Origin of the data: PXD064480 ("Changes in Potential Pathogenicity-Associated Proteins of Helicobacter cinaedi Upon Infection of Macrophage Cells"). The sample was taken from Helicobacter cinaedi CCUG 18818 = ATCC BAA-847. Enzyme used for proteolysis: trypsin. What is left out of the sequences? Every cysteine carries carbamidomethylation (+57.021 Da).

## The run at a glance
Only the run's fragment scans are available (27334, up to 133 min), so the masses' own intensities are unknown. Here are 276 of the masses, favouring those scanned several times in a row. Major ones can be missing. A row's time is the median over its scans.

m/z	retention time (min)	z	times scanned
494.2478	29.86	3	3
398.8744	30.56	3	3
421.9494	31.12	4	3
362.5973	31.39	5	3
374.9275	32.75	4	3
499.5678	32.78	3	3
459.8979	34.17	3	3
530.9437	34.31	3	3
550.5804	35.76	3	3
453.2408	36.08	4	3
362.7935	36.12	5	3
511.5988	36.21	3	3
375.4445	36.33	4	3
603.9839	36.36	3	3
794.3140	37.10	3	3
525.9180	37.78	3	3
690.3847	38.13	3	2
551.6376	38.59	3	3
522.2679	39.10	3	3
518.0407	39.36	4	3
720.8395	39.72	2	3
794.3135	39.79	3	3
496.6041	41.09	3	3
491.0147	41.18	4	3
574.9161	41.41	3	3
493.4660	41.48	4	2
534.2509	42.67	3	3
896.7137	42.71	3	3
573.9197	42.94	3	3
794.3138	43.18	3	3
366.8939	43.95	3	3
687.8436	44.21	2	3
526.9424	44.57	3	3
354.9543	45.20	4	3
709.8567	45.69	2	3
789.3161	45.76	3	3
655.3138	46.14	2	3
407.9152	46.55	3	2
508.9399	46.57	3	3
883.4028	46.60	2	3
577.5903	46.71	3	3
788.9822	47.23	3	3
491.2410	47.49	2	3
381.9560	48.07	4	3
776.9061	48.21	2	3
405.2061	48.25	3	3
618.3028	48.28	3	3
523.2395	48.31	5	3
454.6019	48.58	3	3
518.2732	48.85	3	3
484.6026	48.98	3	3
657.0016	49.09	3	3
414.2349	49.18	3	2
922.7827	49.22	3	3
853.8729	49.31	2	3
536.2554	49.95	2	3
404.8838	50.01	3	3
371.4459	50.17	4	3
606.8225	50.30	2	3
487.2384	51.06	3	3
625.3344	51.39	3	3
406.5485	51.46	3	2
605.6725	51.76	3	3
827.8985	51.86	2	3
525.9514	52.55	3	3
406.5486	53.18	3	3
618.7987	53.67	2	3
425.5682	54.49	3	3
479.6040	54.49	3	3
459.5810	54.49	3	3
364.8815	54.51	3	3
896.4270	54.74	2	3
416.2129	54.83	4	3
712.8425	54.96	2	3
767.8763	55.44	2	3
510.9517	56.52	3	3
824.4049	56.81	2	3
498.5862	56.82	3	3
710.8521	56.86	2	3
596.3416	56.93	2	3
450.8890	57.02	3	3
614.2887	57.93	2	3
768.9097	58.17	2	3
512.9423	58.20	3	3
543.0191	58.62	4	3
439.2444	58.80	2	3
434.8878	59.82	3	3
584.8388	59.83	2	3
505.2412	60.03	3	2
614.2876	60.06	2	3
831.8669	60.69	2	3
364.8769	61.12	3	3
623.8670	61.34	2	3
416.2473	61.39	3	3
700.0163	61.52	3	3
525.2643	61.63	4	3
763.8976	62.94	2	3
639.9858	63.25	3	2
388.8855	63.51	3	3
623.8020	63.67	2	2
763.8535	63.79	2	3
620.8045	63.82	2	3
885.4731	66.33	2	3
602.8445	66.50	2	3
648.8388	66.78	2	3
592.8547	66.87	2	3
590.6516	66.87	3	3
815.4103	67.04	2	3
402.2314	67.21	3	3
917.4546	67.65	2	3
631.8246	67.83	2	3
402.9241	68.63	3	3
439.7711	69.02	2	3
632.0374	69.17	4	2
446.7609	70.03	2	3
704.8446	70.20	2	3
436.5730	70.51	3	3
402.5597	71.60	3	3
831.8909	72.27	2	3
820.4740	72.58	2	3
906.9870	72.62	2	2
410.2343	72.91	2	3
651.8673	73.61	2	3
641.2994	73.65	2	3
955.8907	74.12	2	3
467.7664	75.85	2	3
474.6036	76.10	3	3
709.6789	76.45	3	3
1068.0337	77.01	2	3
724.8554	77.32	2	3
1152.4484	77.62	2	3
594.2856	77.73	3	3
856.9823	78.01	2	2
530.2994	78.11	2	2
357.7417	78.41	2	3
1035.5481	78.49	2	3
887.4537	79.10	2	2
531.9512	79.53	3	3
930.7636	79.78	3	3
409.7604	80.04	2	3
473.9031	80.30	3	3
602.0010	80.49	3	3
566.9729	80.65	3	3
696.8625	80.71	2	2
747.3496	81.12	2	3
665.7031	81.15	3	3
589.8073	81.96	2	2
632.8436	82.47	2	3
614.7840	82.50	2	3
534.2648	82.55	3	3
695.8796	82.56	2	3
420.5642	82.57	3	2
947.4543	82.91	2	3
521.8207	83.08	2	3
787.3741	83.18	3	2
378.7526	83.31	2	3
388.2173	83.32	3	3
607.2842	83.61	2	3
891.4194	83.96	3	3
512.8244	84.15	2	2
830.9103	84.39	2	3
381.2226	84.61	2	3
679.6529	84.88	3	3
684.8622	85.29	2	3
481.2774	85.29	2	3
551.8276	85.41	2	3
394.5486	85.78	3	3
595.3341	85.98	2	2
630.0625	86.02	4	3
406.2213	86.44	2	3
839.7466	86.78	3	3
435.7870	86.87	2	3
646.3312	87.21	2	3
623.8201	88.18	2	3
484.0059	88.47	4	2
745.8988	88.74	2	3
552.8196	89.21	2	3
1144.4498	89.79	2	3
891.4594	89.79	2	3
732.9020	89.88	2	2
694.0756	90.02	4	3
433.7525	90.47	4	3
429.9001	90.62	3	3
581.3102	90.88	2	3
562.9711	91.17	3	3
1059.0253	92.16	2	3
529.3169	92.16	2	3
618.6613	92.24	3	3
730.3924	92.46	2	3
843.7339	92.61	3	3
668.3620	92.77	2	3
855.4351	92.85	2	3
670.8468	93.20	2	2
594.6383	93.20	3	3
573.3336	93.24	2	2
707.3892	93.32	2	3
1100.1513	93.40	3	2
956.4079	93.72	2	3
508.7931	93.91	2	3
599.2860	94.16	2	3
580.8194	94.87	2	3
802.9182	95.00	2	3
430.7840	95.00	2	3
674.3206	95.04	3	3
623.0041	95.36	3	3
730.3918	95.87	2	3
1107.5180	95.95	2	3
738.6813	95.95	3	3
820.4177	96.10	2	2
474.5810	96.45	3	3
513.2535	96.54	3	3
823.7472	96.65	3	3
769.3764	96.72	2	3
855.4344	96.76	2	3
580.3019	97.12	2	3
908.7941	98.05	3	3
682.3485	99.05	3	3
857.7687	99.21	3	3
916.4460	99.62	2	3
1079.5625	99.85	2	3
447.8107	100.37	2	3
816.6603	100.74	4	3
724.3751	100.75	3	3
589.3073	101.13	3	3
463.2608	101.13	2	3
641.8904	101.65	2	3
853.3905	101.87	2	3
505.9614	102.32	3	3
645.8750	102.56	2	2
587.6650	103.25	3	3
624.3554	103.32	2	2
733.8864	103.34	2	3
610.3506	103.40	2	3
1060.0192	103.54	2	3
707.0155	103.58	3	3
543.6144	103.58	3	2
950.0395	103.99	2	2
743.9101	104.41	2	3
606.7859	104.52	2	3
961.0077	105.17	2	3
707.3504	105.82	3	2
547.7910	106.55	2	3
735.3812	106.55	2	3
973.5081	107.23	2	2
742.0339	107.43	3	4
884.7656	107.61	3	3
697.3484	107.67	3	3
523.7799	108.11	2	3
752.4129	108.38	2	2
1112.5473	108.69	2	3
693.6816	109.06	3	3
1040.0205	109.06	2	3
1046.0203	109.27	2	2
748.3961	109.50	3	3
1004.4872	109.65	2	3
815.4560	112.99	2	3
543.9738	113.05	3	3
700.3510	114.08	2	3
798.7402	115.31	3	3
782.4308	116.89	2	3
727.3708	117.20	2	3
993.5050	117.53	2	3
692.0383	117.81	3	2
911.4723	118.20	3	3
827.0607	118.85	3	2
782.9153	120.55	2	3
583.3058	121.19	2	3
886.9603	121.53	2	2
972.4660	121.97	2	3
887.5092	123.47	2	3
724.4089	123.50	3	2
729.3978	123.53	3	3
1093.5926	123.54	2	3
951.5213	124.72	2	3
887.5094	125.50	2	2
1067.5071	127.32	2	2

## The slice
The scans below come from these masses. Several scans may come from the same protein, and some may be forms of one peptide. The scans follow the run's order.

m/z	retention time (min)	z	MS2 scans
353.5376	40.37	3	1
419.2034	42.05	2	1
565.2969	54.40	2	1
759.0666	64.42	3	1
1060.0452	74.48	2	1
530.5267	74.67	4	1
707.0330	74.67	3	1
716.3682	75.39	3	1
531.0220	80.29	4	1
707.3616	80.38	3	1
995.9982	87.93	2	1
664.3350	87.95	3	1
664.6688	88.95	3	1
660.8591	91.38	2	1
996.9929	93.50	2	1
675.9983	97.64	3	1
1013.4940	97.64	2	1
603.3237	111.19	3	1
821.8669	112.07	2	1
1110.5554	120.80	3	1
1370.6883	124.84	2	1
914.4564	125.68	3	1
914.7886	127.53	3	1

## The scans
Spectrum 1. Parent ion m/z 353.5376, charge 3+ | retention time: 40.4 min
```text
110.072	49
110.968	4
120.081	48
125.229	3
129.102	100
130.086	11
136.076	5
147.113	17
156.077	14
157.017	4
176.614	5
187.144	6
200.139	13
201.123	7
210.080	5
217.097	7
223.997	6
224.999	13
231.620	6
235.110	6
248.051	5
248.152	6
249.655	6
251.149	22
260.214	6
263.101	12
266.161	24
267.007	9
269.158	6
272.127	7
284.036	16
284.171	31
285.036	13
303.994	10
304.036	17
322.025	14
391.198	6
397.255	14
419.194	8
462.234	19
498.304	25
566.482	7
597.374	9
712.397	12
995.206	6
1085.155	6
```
Peptide matches:
1. AKFDVTLHK (near certain, 99%)
From: Trigger factor (tig, A0AAI8ML35)
What each peak is: 110.072 = Imm-H, 120.081 = Imm-F, 129.102 = y1-H2O, 130.086 = y1-NH3, 147.113 = y1, 200.139 = b2, 201.123 = internal VT, 231.620 = b4^2, 235.110 = internal FD-CO, 249.655 = y4^2, 251.149 = internal LH, 263.101 = internal FD, 266.161 = y2-H2O, 284.171 = y2, 391.198 = internal KFD, 397.255 = y3, 462.234 = b4, 498.304 = y4, 597.374 = y5, 712.397 = y6

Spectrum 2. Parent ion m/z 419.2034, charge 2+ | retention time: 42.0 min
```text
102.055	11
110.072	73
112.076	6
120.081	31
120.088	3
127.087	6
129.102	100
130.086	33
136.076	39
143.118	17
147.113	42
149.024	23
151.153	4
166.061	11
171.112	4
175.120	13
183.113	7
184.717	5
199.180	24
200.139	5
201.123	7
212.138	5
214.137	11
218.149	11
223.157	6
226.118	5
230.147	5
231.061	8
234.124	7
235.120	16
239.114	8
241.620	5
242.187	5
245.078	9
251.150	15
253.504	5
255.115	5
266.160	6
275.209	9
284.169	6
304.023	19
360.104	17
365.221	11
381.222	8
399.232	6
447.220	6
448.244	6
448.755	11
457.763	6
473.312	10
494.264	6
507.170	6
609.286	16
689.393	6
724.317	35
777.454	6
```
Peptide matches:
1. IDDEFAK (near certain, 99%)
From: Trigger factor (tig, A0AAI8ML35)
What each peak is: 102.055 = Imm-E, 120.081 = Imm-F, 129.102 = y1-H2O, 130.086 = y1-NH3, 147.113 = y1, 200.139 = y2-H2O, 201.123 = a2, 218.149 = y2, 360.104 = internal DDE, 365.221 = y3, 494.264 = y4, 507.170 = internal DDEF, 609.286 = y5, 724.317 = y6

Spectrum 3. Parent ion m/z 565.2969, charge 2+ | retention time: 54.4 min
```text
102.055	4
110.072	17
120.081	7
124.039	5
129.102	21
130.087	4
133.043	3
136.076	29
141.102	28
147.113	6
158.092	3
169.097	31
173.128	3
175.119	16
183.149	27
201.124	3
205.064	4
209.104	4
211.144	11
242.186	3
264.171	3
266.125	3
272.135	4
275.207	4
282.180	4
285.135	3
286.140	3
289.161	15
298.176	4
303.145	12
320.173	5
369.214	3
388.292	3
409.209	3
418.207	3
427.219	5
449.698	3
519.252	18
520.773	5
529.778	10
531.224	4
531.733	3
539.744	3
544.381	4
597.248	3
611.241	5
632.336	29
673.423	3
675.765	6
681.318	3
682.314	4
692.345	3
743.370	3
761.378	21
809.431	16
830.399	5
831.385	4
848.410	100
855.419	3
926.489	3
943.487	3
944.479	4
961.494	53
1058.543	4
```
Peptide matches:
1. APLSEITENR (near certain, 99%)
From: Trigger factor (tig, A0AAI8ML35)
What each peak is: 102.055 = Imm-E, 141.102 = a2, 158.092 = y1-NH3, 169.097 = b2, 173.128 = internal LS-CO, 175.119 = y1, 183.149 = internal PL-CO, 201.124 = internal LS, 211.144 = internal PL, 264.171 = b3-H2O, 272.135 = y2-NH3, 282.180 = b3, 289.161 = y2, 298.176 = internal PLS, 369.214 = b4, 418.207 = y3, 427.219 = internal PLSE, 519.252 = y4, 520.773 = y9-H2O^2, 529.778 = y9^2, 632.336 = y5, 743.370 = y6-H2O, 761.378 = y6, 830.399 = y7-H2O, 831.385 = y7-NH3, 848.410 = y7, 943.487 = y8-H2O, 961.494 = y8, 1058.543 = y9

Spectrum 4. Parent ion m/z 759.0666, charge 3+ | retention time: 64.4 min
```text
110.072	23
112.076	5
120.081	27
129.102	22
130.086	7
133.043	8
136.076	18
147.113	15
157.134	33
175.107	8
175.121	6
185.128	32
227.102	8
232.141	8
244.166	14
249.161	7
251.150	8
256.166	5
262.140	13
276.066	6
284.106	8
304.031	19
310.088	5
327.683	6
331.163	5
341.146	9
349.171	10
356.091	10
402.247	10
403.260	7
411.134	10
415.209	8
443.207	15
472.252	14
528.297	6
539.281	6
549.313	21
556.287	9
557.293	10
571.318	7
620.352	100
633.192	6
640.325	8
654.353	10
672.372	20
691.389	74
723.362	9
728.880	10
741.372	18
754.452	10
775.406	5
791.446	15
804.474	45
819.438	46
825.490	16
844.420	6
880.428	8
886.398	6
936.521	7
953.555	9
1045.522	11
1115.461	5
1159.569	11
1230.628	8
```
Peptide matches:
1. RSIDVTFPENYQATHLAGKK (near certain, 99%)
From: Trigger factor (tig, A0AAI8ML35)
What each peak is: 110.072 = Imm-H, 120.081 = Imm-F, 129.102 = y1-H2O, 130.086 = y1-NH3, 136.076 = Imm-Y, 147.113 = y1, 327.683 = b6-H2O^2, 341.146 = internal PEN, 403.260 = y4, 472.252 = b4, 571.318 = b5, 640.325 = y17^3, 654.353 = b6-H2O, 672.372 = b6, 728.880 = y13^2, 754.452 = y7, 791.446 = a7, 819.438 = b7, 825.490 = y8, 844.420 = y15-NH3^2, 880.428 = b15^2, 936.521 = y9-NH3, 953.555 = y9, 1045.522 = b9, 1159.569 = b10

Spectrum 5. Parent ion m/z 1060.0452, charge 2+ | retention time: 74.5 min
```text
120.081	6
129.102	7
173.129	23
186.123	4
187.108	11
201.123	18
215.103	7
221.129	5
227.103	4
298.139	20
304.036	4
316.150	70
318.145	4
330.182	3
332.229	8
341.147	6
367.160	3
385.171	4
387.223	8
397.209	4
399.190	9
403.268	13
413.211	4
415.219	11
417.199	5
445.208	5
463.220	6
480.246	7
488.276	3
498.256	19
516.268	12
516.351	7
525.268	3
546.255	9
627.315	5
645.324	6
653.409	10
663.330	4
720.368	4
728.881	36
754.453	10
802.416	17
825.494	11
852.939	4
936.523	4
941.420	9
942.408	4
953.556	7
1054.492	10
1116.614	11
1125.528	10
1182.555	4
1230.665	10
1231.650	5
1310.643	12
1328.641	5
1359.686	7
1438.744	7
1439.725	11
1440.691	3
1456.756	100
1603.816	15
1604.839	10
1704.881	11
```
Compared with scan 4, this peptide measures about 156.10 Da lighter. The peaks in common include scan 4's y4, y7, y8, y9 and y13^2. Shifted by that mass: scan 4's b4 to 316.150 (b3 here), b5 to 415.219 (b4 here), b6 to 516.268 (b5 here), b7 to 663.330 (b6 here).
Peptide matches:
1. SIDVTFPENYQATHLAGKK (near certain, 99%)
From: Trigger factor (tig, A0AAI8ML35)
What each peak is: 120.081 = Imm-F, 129.102 = y1-H2O, 173.129 = a2, 186.123 = internal GK, 187.108 = internal DV-CO, 201.123 = b2, 215.103 = internal DV, 227.103 = internal PE, 298.139 = b3-H2O, 316.150 = b3, 332.229 = y3, 341.147 = internal PEN, 387.223 = a4, 397.209 = b4-H2O, 403.268 = y4, 415.219 = b4, 463.220 = internal DVTF, 498.256 = b5-H2O, 516.268 = b5, 516.351 = y5, 645.324 = b6-H2O, 653.409 = y6, 663.330 = b6, 720.368 = y13-NH3^2, 728.881 = y13^2, 754.453 = y7, 802.416 = y14^2, 825.494 = y8, 852.939 = y15^2, 936.523 = y9-NH3, 953.556 = y9, 1116.614 = y10, 1230.665 = y11, 1438.744 = y13-H2O, 1439.725 = y13-NH3, 1456.756 = y13, 1603.816 = y14, 1704.881 = y15

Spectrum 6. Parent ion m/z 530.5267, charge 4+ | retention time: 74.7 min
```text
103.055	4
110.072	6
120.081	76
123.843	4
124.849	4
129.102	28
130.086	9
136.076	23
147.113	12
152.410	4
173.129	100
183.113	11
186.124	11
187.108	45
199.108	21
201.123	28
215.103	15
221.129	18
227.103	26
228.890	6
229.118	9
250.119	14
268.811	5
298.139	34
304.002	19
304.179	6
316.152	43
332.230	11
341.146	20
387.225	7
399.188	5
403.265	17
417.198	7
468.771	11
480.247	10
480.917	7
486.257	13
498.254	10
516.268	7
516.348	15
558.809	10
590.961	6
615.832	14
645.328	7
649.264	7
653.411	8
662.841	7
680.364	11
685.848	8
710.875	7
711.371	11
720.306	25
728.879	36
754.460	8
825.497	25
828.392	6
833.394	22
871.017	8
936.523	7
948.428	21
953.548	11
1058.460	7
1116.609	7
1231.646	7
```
Same neutral mass as scan 5, at another charge and at about the same time. The peaks in common include that scan's y4, y5, y6, y7, y8, y9, y10 and y13^2.
Peptide matches:
1. SIDVTFPENYQATHLAGKK (near certain, 99%)
From: Trigger factor (tig, A0AAI8ML35)
What each peak is: 110.072 = Imm-H, 120.081 = Imm-F, 129.102 = y1-H2O, 130.086 = y1-NH3, 136.076 = Imm-Y, 147.113 = y1, 173.129 = a2, 183.113 = b2-H2O, 186.124 = internal GK, 187.108 = internal DV-CO, 199.108 = internal PE-CO, 201.123 = b2, 215.103 = internal DV, 227.103 = internal PE, 229.118 = internal ID, 298.139 = b3-H2O, 316.152 = b3, 332.230 = y3, 341.146 = internal PEN, 403.265 = y4, 468.771 = y9-NH3^2, 486.257 = y13^3, 498.254 = b5-H2O, 516.268 = b5, 516.348 = y5, 558.809 = y10^2, 615.832 = y11^2, 645.328 = b6-H2O, 653.411 = y6, 680.364 = y12^2, 728.879 = y13^2, 754.460 = y7, 825.497 = y8, 936.523 = y9-NH3, 953.548 = y9, 1116.609 = y10

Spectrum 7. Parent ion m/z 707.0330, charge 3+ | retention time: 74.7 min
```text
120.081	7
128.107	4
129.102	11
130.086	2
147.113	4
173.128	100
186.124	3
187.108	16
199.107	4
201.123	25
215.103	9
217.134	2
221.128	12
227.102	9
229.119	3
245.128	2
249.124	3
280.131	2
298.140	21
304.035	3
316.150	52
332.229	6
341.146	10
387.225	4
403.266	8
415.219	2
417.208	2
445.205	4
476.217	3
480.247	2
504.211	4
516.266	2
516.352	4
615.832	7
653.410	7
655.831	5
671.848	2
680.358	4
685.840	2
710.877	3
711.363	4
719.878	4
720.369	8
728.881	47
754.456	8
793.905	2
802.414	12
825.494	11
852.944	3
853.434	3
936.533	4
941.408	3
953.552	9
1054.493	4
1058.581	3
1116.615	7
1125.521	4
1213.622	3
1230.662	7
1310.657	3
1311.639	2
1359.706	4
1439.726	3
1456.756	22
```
Same neutral mass as scan 6, in a different charge state and at about the same time. Shared peaks include scan 6's y6, y7, y8, y9, y10, y11^2, y12^2 and y13^2.
Peptide matches:
1. SIDVTFPENYQATHLAGKK (near certain, 99%)
From: Trigger factor (tig, A0AAI8ML35)
What each peak is: 120.081 = Imm-F, 129.102 = y1-H2O, 130.086 = y1-NH3, 147.113 = y1, 173.128 = a2, 186.124 = internal GK, 187.108 = internal DV-CO, 199.107 = internal PE-CO, 201.123 = b2, 215.103 = internal DV, 217.134 = internal FP-CO, 221.128 = internal TF-CO, 227.102 = internal PE, 229.119 = internal ID, 245.128 = internal FP, 249.124 = internal TF, 298.140 = b3-H2O, 316.150 = b3, 332.229 = y3, 341.146 = internal PEN, 387.225 = a4, 403.266 = y4, 415.219 = b4, 504.211 = internal PENY, 516.266 = b5, 516.352 = y5, 615.832 = y11^2, 653.410 = y6, 671.848 = y12-NH3^2, 680.358 = y12^2, 719.878 = y13-H2O^2, 720.369 = y13-NH3^2, 728.881 = y13^2, 754.456 = y7, 793.905 = y14-NH3^2, 802.414 = y14^2, 825.494 = y8, 852.944 = y15^2, 936.533 = y9-NH3, 953.552 = y9, 1116.615 = y10, 1213.622 = y11-NH3, 1230.662 = y11, 1359.706 = y12, 1439.726 = y13-NH3, 1456.756 = y13

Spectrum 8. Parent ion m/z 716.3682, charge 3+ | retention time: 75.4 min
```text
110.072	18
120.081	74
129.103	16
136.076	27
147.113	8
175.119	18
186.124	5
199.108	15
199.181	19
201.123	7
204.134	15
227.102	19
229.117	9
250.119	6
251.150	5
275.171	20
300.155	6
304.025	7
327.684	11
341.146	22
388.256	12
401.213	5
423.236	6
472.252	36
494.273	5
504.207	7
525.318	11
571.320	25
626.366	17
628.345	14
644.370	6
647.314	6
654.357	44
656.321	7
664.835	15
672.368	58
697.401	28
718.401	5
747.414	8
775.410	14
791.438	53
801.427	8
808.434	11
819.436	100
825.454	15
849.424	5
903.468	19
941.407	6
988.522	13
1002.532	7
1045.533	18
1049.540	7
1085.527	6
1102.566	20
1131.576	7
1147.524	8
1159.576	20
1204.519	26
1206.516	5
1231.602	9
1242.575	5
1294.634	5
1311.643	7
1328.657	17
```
Compared with scan 4, the neutral mass is about 128.10 Da lighter. Shared peaks include that scan's b4, b5, b6, b7, b9, b10 and y1. Shifted by that mass, divided by the ion's charge: that scan's y4 to 275.171 (y3 here), y7 to 626.366 (y6 here), y8 to 697.401 (y7 here), y9 to 825.454 (y8 here), y13^2 to 664.835 (y12^2 here).
Peptide matches:
1. RSIDVTFPENYQATHLAGK (near certain, 99%)
From: Trigger factor (tig, A0AAI8ML35)
What each peak is: 110.072 = Imm-H, 120.081 = Imm-F, 129.103 = y1-H2O, 136.076 = Imm-Y, 147.113 = y1, 186.124 = y2-H2O, 199.108 = internal PE-CO, 201.123 = internal SI, 204.134 = y2, 227.102 = internal PE, 229.117 = internal ID, 251.150 = internal HL, 275.171 = y3, 327.684 = b6-H2O^2, 341.146 = internal PEN, 388.256 = y4, 401.213 = b7-H2O^2, 423.236 = internal ATHL, 472.252 = b4, 504.207 = internal PENY, 525.318 = y5, 571.320 = b5, 626.366 = y6, 644.370 = a6, 654.357 = b6-H2O, 656.321 = y12-NH3^2, 664.835 = y12^2, 672.368 = b6, 697.401 = y7, 791.438 = a7, 801.427 = b7-H2O, 808.434 = y8-NH3, 819.436 = b7, 825.454 = y8, 988.522 = y9, 1045.533 = b9, 1102.566 = y10, 1131.576 = a10, 1159.576 = b10, 1231.602 = y11, 1311.643 = y12-NH3, 1328.657 = y12

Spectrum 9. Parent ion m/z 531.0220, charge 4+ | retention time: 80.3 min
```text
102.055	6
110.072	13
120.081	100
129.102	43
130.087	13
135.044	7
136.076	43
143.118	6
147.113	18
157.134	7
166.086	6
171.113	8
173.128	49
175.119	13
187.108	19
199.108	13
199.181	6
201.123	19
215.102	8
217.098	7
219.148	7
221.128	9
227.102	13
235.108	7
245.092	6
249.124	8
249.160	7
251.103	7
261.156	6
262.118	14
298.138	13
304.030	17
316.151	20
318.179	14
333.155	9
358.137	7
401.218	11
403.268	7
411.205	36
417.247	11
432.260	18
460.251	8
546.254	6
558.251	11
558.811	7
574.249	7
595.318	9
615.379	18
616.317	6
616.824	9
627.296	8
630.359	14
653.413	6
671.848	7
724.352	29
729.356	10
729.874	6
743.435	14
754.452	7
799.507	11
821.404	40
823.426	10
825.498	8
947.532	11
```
Peptide matches:
1. SIDVTFPEN[Deamidated]YQATHLAGKK as its M+1 isotope (very likely, 85%)
From: Trigger factor (tig, A0AAI8ML35)
What each peak is: 102.055 = Imm-E, 110.072 = Imm-H, 120.081 = Imm-F, 129.102 = y1-H2O, 130.087 = y1-NH3, 136.076 = Imm-Y, 147.113 = y1, 173.128 = a2, 201.123 = b2, 298.138 = b3-H2O, 316.151 = b3, 403.268 = y4, 558.811 = y10^2, 616.317 = y11^2, 616.824 = y11^2 13C, 653.413 = y6, 671.848 = y12-H2O^2, 754.452 = y7, 825.498 = y8

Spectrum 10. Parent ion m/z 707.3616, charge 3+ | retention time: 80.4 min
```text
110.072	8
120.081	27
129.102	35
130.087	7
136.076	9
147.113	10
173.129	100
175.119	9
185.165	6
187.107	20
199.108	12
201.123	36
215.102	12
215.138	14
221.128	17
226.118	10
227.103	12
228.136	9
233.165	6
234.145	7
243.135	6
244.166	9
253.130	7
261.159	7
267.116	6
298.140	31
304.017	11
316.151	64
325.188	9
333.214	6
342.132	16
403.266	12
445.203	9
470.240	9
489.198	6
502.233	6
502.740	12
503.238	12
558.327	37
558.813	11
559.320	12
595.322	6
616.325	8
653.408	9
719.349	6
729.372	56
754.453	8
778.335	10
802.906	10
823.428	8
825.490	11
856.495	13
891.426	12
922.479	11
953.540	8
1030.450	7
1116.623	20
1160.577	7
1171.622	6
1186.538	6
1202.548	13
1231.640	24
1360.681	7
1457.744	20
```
Compared with scan 6, this peptide measures about 0.99 Da heavier. The peaks in common include scan 6's b3, y1, y4, y6, y7, y8, y10 and y10^2. Shifted by that mass, divided by the ion's charge: that scan's y11^2 to 616.325, y13^2 to 729.372.
Peptide matches:
1. SIDVTFPEN[Deamidated]YQATHLAGKK (near certain, 99%)
From: Trigger factor (tig, A0AAI8ML35)
What each peak is: 110.072 = Imm-H, 120.081 = Imm-F, 129.102 = y1-H2O, 130.087 = y1-NH3, 136.076 = Imm-Y, 147.113 = y1, 173.129 = a2, 187.107 = internal DV-CO, 199.108 = internal PE-CO, 201.123 = b2, 215.102 = internal DV, 227.103 = internal PE, 298.140 = b3-H2O, 316.151 = b3, 342.132 = internal PEN[Deamidated], 403.266 = y4, 489.198 = internal FPEN[Deamidated], 558.813 = y10^2, 559.320 = y10^2 13C, 616.325 = y11^2, 653.408 = y6, 729.372 = y13^2, 754.453 = y7, 802.906 = y14^2, 825.490 = y8, 1116.623 = y10, 1231.640 = y11, 1360.681 = y12, 1457.744 = y13

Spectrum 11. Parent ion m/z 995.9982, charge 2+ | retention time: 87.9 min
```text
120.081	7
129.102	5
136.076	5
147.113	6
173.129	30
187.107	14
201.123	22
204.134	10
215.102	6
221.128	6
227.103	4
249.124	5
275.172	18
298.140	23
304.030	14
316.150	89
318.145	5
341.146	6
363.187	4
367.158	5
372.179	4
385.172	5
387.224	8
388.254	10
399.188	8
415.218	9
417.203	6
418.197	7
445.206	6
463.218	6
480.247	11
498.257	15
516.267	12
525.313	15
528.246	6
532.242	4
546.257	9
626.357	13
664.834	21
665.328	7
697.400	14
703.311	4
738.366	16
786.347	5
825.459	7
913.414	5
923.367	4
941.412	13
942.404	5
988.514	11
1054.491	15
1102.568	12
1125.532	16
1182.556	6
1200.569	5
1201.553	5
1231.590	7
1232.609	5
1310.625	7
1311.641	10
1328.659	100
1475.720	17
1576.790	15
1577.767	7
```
Relative to scan 5, the neutral mass is about 128.09 Da lighter. The peaks in common include scan 5's b2, b3, b4 and b5. Shifted by that mass: that scan's y3 to 204.134 (y2 here), y4 to 275.172 (y3 here), y5 to 388.254 (y4 here), y6 to 525.313 (y5 here), y7 to 626.357 (y6 here).
Peptide matches:
1. SIDVTFPENYQATHLAGK (near certain, 99%)
From: Trigger factor (tig, A0AAI8ML35)
What each peak is: 120.081 = Imm-F, 129.102 = y1-H2O, 136.076 = Imm-Y, 147.113 = y1, 173.129 = a2, 187.107 = y2-NH3, 201.123 = b2, 204.134 = y2, 215.102 = internal DV, 221.128 = internal TF-CO, 227.103 = internal PE, 249.124 = internal TF, 275.172 = y3, 298.140 = b3-H2O, 316.150 = b3, 341.146 = internal PEN, 387.224 = a4, 388.254 = y4, 415.218 = b4, 463.218 = internal DVTF, 498.257 = b5-H2O, 516.267 = b5, 525.313 = y5, 626.357 = y6, 664.834 = y12^2, 697.400 = y7, 738.366 = y13^2, 825.459 = y8, 988.514 = y9, 1102.568 = y10, 1231.590 = y11, 1311.641 = y12-NH3, 1328.659 = y12, 1475.720 = y13, 1576.790 = y14

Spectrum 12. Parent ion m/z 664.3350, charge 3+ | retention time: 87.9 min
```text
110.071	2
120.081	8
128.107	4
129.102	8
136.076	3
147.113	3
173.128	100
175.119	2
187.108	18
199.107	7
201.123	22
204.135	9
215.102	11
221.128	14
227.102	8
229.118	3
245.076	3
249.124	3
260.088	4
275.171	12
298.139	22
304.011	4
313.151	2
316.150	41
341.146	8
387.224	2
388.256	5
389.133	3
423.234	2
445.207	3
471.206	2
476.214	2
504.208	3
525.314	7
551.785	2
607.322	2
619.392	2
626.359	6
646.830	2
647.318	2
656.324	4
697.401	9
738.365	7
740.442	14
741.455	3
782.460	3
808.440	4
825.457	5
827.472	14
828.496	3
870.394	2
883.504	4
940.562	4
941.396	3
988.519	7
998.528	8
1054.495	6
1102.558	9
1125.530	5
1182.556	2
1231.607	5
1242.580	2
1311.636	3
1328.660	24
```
Same neutral mass as scan 11, at another charge and at about the same time. Recurring here: that scan's y6, y7, y8, y9, y10, y11, y12 and y13^2.
Peptide matches:
1. SIDVTFPENYQATHLAGK (near certain, 99%)
From: Trigger factor (tig, A0AAI8ML35)
What each peak is: 110.071 = Imm-H, 120.081 = Imm-F, 129.102 = y1-H2O, 136.076 = Imm-Y, 147.113 = y1, 173.128 = a2, 187.108 = y2-NH3, 199.107 = internal PE-CO, 201.123 = b2, 204.135 = y2, 215.102 = internal DV, 221.128 = internal TF-CO, 227.102 = internal PE, 229.118 = internal ID, 249.124 = internal TF, 275.171 = y3, 298.139 = b3-H2O, 316.150 = b3, 341.146 = internal PEN, 388.256 = y4, 423.234 = internal ATHL, 504.208 = internal PENY, 525.314 = y5, 551.785 = y10^2, 626.359 = y6, 656.324 = y12-NH3^2, 697.401 = y7, 738.365 = y13^2, 825.457 = y8, 988.519 = y9, 1102.558 = y10, 1231.607 = y11, 1311.636 = y12-NH3, 1328.660 = y12
Probably mixed in: DSKDTYLLAFR, 2+, precursor 664.85. Ions: 175.119 = y1, 619.392 = y5, 782.460 = y6, 883.504 = y7, 998.528 = y8

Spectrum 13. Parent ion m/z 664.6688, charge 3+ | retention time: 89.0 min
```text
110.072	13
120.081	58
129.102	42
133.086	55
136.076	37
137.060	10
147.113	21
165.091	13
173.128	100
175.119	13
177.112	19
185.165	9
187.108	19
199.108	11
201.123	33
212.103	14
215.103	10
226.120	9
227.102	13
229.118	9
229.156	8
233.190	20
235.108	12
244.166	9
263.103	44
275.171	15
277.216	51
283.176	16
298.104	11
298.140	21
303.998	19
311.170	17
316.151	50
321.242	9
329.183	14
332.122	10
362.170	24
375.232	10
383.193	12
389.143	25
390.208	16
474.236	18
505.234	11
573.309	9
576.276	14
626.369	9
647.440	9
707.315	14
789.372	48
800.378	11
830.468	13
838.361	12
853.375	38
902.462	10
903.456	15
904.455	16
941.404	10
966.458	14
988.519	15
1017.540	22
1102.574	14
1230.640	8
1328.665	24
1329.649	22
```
Peptide matches:
1. SIDVTFPENYQATHLAGK as its M+1 isotope (very likely, 90%)
From: Trigger factor (tig, A0AAI8ML35)
What each peak is: 110.072 = Imm-H, 120.081 = Imm-F, 129.102 = y1-H2O, 136.076 = Imm-Y, 147.113 = y1, 173.128 = a2, 187.108 = y2-NH3, 201.123 = b2, 275.171 = y3, 298.140 = b3-H2O, 316.151 = b3, 626.369 = y6, 988.519 = y9, 1102.574 = y10, 1328.665 = y12

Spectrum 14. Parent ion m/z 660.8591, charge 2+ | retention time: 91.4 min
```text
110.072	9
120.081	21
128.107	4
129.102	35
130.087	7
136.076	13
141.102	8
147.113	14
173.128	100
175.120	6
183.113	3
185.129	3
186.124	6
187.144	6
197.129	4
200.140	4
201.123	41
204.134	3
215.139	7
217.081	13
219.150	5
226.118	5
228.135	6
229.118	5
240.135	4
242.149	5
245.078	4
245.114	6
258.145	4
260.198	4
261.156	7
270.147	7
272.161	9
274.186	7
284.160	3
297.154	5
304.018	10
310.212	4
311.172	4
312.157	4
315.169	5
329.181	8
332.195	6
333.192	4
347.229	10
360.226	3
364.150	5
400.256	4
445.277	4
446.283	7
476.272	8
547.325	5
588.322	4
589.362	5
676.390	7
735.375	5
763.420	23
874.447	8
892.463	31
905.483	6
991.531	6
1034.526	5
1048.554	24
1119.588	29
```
Peptide matches:
1. SIAGVESSLESLK as its M+1 isotope (near certain, 99%)
From: Trigger factor (tig, A0AAI8ML35)
What each peak is: 129.102 = y1-H2O, 130.087 = y1-NH3, 147.113 = y1, 173.128 = a2, 183.113 = b2-H2O, 185.129 = internal IA, 201.123 = b2, 217.081 = internal ES, 228.135 = internal AGV, 229.118 = internal VE, 242.149 = internal IAG, 260.198 = y2, 272.161 = b3, 311.172 = b4-H2O, 329.181 = b4, 347.229 = y3, 476.272 = y4, 589.362 = y5, 676.390 = y6, 763.420 = y7, 874.447 = y8-H2O, 892.463 = y8, 991.531 = y9, 1048.554 = y10, 1119.588 = y11

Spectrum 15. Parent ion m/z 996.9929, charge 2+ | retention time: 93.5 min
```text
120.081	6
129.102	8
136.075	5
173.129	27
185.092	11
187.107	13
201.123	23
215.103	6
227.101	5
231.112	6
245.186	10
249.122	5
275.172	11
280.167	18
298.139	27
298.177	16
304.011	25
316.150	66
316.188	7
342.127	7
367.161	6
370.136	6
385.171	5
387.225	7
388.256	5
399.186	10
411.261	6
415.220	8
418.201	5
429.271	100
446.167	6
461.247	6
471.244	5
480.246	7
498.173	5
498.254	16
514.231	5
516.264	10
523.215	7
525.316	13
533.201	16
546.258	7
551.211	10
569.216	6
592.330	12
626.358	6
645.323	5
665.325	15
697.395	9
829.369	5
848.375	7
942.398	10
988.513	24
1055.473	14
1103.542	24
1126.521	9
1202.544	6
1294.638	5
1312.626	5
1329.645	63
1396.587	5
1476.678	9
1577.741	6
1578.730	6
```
Peptide matches:
1. SIDVTFPEN[Deamidated]YQATHLAGK as its M+1 isotope (very likely, 90%)
From: Trigger factor (tig, A0AAI8ML35)
What each peak is: 120.081 = Imm-F, 129.102 = y1-H2O, 136.075 = Imm-Y, 173.129 = a2, 187.107 = y2-NH3, 201.123 = b2, 215.103 = internal DV, 227.101 = internal PE, 231.112 = internal TF-H2O, 249.122 = internal TF, 275.172 = y3, 298.139 = b3-H2O, 316.150 = b3, 342.127 = internal PEN[Deamidated], 387.225 = a4, 388.256 = y4, 415.220 = b4, 498.254 = b5-H2O, 516.264 = b5, 525.316 = y5, 626.358 = y6, 645.323 = b6-H2O, 665.325 = y12^2, 697.395 = y7, 988.513 = y9, 1103.542 = y10, 1312.626 = y12-NH3, 1329.645 = y12, 1577.741 = y14, 1578.730 = y14 13C

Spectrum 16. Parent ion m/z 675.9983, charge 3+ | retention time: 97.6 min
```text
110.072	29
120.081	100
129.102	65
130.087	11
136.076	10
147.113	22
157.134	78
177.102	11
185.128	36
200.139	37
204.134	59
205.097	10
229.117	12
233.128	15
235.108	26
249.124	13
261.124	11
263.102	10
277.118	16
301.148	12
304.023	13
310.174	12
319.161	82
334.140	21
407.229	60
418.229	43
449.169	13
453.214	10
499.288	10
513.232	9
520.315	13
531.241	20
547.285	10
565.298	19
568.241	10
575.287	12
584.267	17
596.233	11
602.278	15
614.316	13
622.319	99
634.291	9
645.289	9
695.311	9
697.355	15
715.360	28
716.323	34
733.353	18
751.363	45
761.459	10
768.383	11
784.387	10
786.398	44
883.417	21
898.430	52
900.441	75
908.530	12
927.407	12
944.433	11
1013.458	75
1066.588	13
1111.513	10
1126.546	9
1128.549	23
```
Peptide matches:
1. ALAKDDTANIDFEGFVDGK (near certain, 99%)
From: Trigger factor (tig, A0AAI8ML35)
What each peak is: 120.081 = Imm-F, 129.102 = y1-H2O, 130.087 = y1-NH3, 147.113 = y1, 157.134 = a2, 177.102 = internal GF-CO, 185.128 = b2, 200.139 = internal AK, 204.134 = y2, 205.097 = internal GF, 229.117 = internal ID, 235.108 = internal DF-CO, 249.124 = internal FE-CO, 263.102 = internal DF, 277.118 = internal FE, 301.148 = y3-H2O, 319.161 = y3, 334.140 = internal FEG, 418.229 = y4, 449.169 = internal DFEG, 499.288 = b5, 547.285 = y5-H2O, 565.298 = y5, 614.316 = b6, 622.319 = y6, 697.355 = b7-H2O, 715.360 = b7, 733.353 = y7-H2O, 751.363 = y7, 768.383 = b8-H2O, 786.398 = b8, 883.417 = b9-NH3, 898.430 = y8, 900.441 = b9, 1013.458 = y9, 1126.546 = y10, 1128.549 = b11
Probably mixed in: KDSMIHSYSAFIQLPYK, 3+, precursor 676.68. Ions: 310.174 = y2, 407.229 = y3, 520.315 = y4, 575.287 = b5, 761.459 = y6, 908.530 = y7, 1066.588 = y9

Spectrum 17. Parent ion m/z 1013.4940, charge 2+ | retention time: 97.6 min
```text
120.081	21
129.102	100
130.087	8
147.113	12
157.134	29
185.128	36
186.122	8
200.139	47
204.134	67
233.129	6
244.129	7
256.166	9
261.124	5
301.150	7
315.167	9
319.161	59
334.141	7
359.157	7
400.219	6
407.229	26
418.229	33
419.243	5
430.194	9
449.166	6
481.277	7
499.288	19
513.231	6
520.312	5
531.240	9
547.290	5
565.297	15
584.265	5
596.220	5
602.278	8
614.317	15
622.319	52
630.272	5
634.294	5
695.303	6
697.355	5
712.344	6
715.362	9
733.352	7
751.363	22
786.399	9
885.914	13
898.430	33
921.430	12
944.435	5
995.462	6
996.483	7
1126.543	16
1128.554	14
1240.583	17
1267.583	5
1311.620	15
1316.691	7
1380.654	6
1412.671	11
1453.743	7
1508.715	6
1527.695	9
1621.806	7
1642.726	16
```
The same neutral mass as scan 16, in a different charge state and at about the same time. Shared peaks include scan 16's y2, y3, y4, y5, y6, y7, y8 and y10.
Peptide matches:
1. ALAKDDTANIDFEGFVDGK (near certain, 99%)
From: Trigger factor (tig, A0AAI8ML35)
What each peak is: 120.081 = Imm-F, 129.102 = y1-H2O, 130.087 = y1-NH3, 147.113 = y1, 157.134 = a2, 185.128 = b2, 186.122 = y2-H2O, 200.139 = internal AK, 204.134 = y2, 244.129 = internal KD, 256.166 = b3, 301.150 = y3-H2O, 315.167 = internal AKD, 319.161 = y3, 334.141 = internal FEG, 359.157 = internal KDD, 400.219 = y4-H2O, 418.229 = y4, 430.194 = internal AKDD, 449.166 = internal DFEG, 481.277 = b5-H2O, 499.288 = b5, 547.290 = y5-H2O, 565.297 = y5, 614.317 = b6, 622.319 = y6, 697.355 = b7-H2O, 715.362 = b7, 733.352 = y7-H2O, 751.363 = y7, 786.399 = b8, 885.914 = y16^2, 898.430 = y8, 921.430 = y17^2, 1126.543 = y10, 1128.554 = b11, 1240.583 = y11, 1311.620 = y12, 1412.671 = y13, 1527.695 = y14, 1642.726 = y15

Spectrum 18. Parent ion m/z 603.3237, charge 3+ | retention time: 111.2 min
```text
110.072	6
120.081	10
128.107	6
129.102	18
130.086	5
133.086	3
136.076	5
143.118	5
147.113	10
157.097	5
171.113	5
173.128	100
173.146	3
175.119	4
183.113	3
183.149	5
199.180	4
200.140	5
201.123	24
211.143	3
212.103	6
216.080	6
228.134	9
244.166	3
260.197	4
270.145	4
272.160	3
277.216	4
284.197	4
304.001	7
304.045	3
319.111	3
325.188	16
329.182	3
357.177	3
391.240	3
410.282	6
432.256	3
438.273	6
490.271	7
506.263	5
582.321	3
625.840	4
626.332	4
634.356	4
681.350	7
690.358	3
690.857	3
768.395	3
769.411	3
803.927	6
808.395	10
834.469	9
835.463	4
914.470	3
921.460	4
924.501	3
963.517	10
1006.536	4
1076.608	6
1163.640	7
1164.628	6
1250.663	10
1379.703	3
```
Peptide matches:
1. SIAGVESSLESLKDMIK as its M+1 isotope (near certain, 99%)
From: Trigger factor (tig, A0AAI8ML35)
What each peak is: 129.102 = y1-H2O, 130.086 = y1-NH3, 147.113 = y1, 157.097 = internal GV, 173.128 = a2, 183.113 = b2-H2O, 201.123 = b2, 228.134 = internal AGV, 244.166 = a3, 260.197 = y2, 272.160 = b3, 329.182 = b4, 357.177 = internal AGVE, 391.240 = y3, 506.263 = y4, 582.321 = y10^2, 625.840 = y11^2, 634.356 = y5, 681.350 = y12-H2O^2, 690.358 = y12^2, 690.857 = y12^2 13C, 768.395 = y14^2, 803.927 = y15^2, 834.469 = y7, 963.517 = y8, 1076.608 = y9, 1163.640 = y10, 1250.663 = y11, 1379.703 = y12

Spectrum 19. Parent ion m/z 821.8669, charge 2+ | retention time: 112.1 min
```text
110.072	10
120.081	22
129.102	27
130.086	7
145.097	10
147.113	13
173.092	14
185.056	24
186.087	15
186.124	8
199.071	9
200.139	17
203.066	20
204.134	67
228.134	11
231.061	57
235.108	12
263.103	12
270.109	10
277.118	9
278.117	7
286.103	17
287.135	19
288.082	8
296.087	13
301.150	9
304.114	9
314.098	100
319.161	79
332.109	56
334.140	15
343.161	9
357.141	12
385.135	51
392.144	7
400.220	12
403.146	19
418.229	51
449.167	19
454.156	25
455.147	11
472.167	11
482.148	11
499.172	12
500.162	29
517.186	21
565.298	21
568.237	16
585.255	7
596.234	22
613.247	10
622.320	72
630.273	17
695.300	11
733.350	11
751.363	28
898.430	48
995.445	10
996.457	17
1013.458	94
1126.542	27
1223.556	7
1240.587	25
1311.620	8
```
Compared with scan 16, this peptide measures about 383.25 Da lighter. Recurring here: scan 16's y3, y4, y5, y6, y7, y8, y9 and y10. Moved by the same mass: scan 16's b6 to 231.061 (b2 here), b7 to 332.109 (b3 here), b8 to 403.146 (b4 here), b9 to 517.186 (b5 here).
Peptide matches:
1. DDTANIDFEGFVDGK (near certain, 99%)
From: Trigger factor (tig, A0AAI8ML35)
What each peak is: 120.081 = Imm-F, 129.102 = y1-H2O, 130.086 = y1-NH3, 145.097 = internal TA-CO, 147.113 = y1, 173.092 = internal TA, 186.087 = internal AN, 186.124 = y2-H2O, 200.139 = internal NI-CO, 203.066 = a2, 204.134 = y2, 228.134 = internal NI, 231.061 = b2, 235.108 = internal DF-CO, 263.103 = internal DF, 277.118 = internal FE, 287.135 = internal TAN, 301.150 = y3-H2O, 304.114 = a3, 314.098 = b3-H2O, 319.161 = y3, 332.109 = b3, 334.140 = internal FEG, 343.161 = internal NID, 385.135 = b4-H2O, 392.144 = internal DFE, 400.220 = y4-H2O, 403.146 = b4, 418.229 = y4, 449.167 = internal DFEG, 500.162 = b5-NH3, 517.186 = b5, 565.298 = y5, 613.247 = b6-NH3, 622.320 = y6, 630.273 = b6, 733.350 = y7-H2O, 751.363 = y7, 898.430 = y8, 995.445 = y9-H2O, 1013.458 = y9, 1126.542 = y10, 1223.556 = y11-NH3, 1240.587 = y11, 1311.620 = y12

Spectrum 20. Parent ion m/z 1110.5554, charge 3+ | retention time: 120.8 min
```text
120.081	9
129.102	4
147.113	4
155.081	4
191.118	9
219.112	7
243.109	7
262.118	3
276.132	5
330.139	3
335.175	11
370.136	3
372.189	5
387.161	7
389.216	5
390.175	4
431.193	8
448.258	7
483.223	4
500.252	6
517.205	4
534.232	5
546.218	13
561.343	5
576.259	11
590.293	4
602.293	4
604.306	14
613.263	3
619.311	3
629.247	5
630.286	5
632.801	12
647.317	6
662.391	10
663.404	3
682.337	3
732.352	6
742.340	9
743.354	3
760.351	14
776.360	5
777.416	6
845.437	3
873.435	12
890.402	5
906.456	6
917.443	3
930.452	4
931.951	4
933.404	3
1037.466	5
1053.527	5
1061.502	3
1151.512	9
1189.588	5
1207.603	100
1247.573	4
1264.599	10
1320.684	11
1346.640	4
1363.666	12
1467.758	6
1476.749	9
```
Peptide matches:
1. AFEGGKGENFNLVIGSNQFIPGFEDTLIGMK (near certain, 99%)
From: Trigger factor (tig, A0AAI8ML35)
What each peak is: 120.081 = Imm-F, 129.102 = y1-H2O, 147.113 = y1, 155.081 = internal PG, 191.118 = a2, 219.112 = b2, 243.109 = internal NQ, 262.118 = internal NF, 276.132 = internal QF, 330.139 = internal SNQ, 335.175 = y3, 372.189 = internal EGGK, 387.161 = internal GSNQ, 389.216 = y7^2, 390.175 = internal NQF, 431.193 = internal PGFE, 448.258 = y4, 546.218 = internal PGFED, 561.343 = y5, 576.259 = b11^2, 590.293 = b6, 604.306 = y11^2, 630.286 = b7-NH3, 632.801 = b12^2, 647.317 = b7, 662.391 = y6, 682.337 = b13^2, 776.360 = b8, 777.416 = y7, 890.402 = b9, 906.456 = y8, 931.951 = b18^2, 1037.466 = b10, 1053.527 = y9, 1151.512 = b11, 1189.588 = y11-H2O, 1207.603 = y11, 1247.573 = b12-NH3, 1264.599 = b12, 1320.684 = y12, 1346.640 = b13-NH3, 1363.666 = b13, 1467.758 = y13, 1476.749 = b14

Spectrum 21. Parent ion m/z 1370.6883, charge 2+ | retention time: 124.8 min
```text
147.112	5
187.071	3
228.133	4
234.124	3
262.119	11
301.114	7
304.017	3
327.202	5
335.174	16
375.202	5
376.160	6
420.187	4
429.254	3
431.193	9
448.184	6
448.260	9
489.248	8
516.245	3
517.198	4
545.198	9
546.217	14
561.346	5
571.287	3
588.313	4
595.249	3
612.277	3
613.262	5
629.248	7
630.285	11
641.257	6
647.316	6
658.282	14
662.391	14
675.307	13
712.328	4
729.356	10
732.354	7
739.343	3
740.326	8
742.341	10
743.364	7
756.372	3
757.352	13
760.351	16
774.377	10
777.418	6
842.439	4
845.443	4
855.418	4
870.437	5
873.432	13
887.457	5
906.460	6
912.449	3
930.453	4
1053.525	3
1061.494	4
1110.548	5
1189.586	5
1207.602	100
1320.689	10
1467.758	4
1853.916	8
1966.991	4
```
Relative to scan 20, this peptide measures about 589.28 Da lighter. The peaks in common include scan 20's y5, y6, y7, y8, y9, y11, y12 and y13. Moved by the same mass: that scan's b9 to 301.114 (b3 here), b10 to 448.184 (b4 here), b12 to 675.307 (b6 here), b13 to 774.377 (b7 here), b14 to 887.457 (b8 here).
Peptide matches:
1. GENFNLVIGSNQFIPGFEDTLIGMK (near certain, 99%)
From: Trigger factor (tig, A0AAI8ML35)
What each peak is: 147.112 = y1, 187.071 = b2, 228.133 = internal NL, 234.124 = internal NF-CO, 262.119 = internal NF, 301.114 = b3, 327.202 = internal NLV, 335.174 = y3, 375.202 = internal FNL, 376.160 = internal NFN, 420.187 = a4, 431.193 = internal PGFE, 448.184 = b4, 448.260 = y4, 489.248 = internal NFNL, 545.198 = b5-NH3, 546.217 = internal PGFED, 561.346 = y5, 647.316 = a6, 658.282 = b6-NH3, 662.391 = y6, 675.307 = b6, 756.372 = b7-H2O, 757.352 = b7-NH3, 774.377 = b7, 777.418 = y7, 855.418 = y15^2, 870.437 = b8-NH3, 887.457 = b8, 906.460 = y8, 1053.525 = y9, 1110.548 = y10, 1189.586 = y11-H2O, 1207.602 = y11, 1320.689 = y12, 1467.758 = y13, 1853.916 = y17, 1966.991 = y18

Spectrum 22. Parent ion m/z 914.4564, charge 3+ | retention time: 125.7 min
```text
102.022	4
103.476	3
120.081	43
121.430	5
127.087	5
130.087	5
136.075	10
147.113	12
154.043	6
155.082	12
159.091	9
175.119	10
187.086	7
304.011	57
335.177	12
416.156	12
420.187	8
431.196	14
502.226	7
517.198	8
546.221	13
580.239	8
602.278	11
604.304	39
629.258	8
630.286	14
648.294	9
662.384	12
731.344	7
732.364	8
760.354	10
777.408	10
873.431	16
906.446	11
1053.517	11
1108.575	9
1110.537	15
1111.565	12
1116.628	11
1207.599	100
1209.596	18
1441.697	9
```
Peptide matches:
1. GENFN[Deamidated]LVIGSNQFIPGFEDTLIGMK (long shot, 30%)
2. GENFNLVIGSN[Deamidated]QFIPGFEDTLIGMK (long shot, 30%)
3. GEN[Deamidated]FNLVIGSNQFIPGFEDTLIGMK (long shot, 20%)
4. GENFNLVIGSNQ[Deamidated]FIPGFEDTLIGMK (long shot, 5%)
From: Trigger factor (tig, A0AAI8ML35)
What each peak is (best match): 120.081 = Imm-F, 127.087 = internal PG-CO, 130.087 = y1-NH3, 147.113 = y1, 155.082 = internal PG, 335.177 = y3, 604.304 = y11^2, 662.384 = y6, 777.408 = y7, 906.446 = y8, 1053.517 = y9, 1110.537 = y10, 1207.599 = y11

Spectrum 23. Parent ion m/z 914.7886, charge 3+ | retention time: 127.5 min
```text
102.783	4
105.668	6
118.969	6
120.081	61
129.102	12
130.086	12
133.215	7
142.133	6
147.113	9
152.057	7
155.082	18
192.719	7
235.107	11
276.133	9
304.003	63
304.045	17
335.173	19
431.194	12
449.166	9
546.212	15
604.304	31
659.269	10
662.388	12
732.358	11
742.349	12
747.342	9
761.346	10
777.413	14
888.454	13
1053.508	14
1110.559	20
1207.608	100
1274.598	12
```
Peptide matches:
1. GEN[Deamidated]FNLVIGSNQFIPGFEDTLIGMK as its M+1 isotope (likely, 80%)
2. GENFN[Deamidated]LVIGSNQFIPGFEDTLIGMK as its M+1 isotope (long shot, 5%)
From: Trigger factor (tig, A0AAI8ML35)
What each peak is (best match): 120.081 = Imm-F, 129.102 = y1-H2O, 130.086 = y1-NH3, 147.113 = y1, 155.082 = internal PG, 276.133 = internal QF, 335.173 = y3, 431.194 = internal PGFE, 449.166 = b4, 604.304 = y11^2, 659.269 = b6-NH3, 662.388 = y6, 777.413 = y7, 888.454 = b8, 1053.508 = y9, 1110.559 = y10, 1207.608 = y11, 1274.598 = b12

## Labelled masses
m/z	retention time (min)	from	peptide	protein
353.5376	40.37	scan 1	AKFDVTLHK	tig
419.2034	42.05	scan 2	IDDEFAK	tig
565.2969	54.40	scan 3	APLSEITENR	tig
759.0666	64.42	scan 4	RSIDVTFPENYQATHLAGKK	tig
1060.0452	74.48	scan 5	SIDVTFPENYQATHLAGKK	tig
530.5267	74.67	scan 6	SIDVTFPENYQATHLAGKK	tig
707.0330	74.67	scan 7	SIDVTFPENYQATHLAGKK	tig
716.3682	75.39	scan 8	RSIDVTFPENYQATHLAGK	tig
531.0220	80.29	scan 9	SIDVTFPEN[Deamidated]YQATHLAGKK as its M+1 isotope	tig
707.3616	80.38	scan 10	SIDVTFPEN[Deamidated]YQATHLAGKK	tig
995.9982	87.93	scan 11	SIDVTFPENYQATHLAGK	tig
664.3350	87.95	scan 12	SIDVTFPENYQATHLAGK	tig
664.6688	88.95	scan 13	SIDVTFPENYQATHLAGK as its M+1 isotope	tig
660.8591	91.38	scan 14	SIAGVESSLESLK as its M+1 isotope	tig
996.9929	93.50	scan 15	SIDVTFPEN[Deamidated]YQATHLAGK as its M+1 isotope	tig
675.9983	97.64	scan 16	ALAKDDTANIDFEGFVDGK	tig
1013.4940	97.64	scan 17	ALAKDDTANIDFEGFVDGK	tig
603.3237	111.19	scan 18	SIAGVESSLESLKDMIK as its M+1 isotope	tig
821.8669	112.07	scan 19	DDTANIDFEGFVDGK	tig
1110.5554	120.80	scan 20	AFEGGKGENFNLVIGSNQFIPGFEDTLIGMK	tig
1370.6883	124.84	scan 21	GENFNLVIGSNQFIPGFEDTLIGMK	tig
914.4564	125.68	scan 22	GENFN[Deamidated]LVIGSNQFIPGFEDTLIGMK (uncertain)	tig
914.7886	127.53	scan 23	GEN[Deamidated]FNLVIGSNQFIPGFEDTLIGMK as its M+1 isotope (uncertain)	tig

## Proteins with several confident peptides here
- Scans 1, 2, 3, 4, 5, 6, 7, 8, 9, 10, 11, 12, 13, 14, 15, 16, 17, 18, 19, 20, 21, 22 and 23: 13 peptides of Trigger factor (tig, A0AAI8ML35). These scans cover residues 151-210, 215-243 and 252-275 of its 460 residues.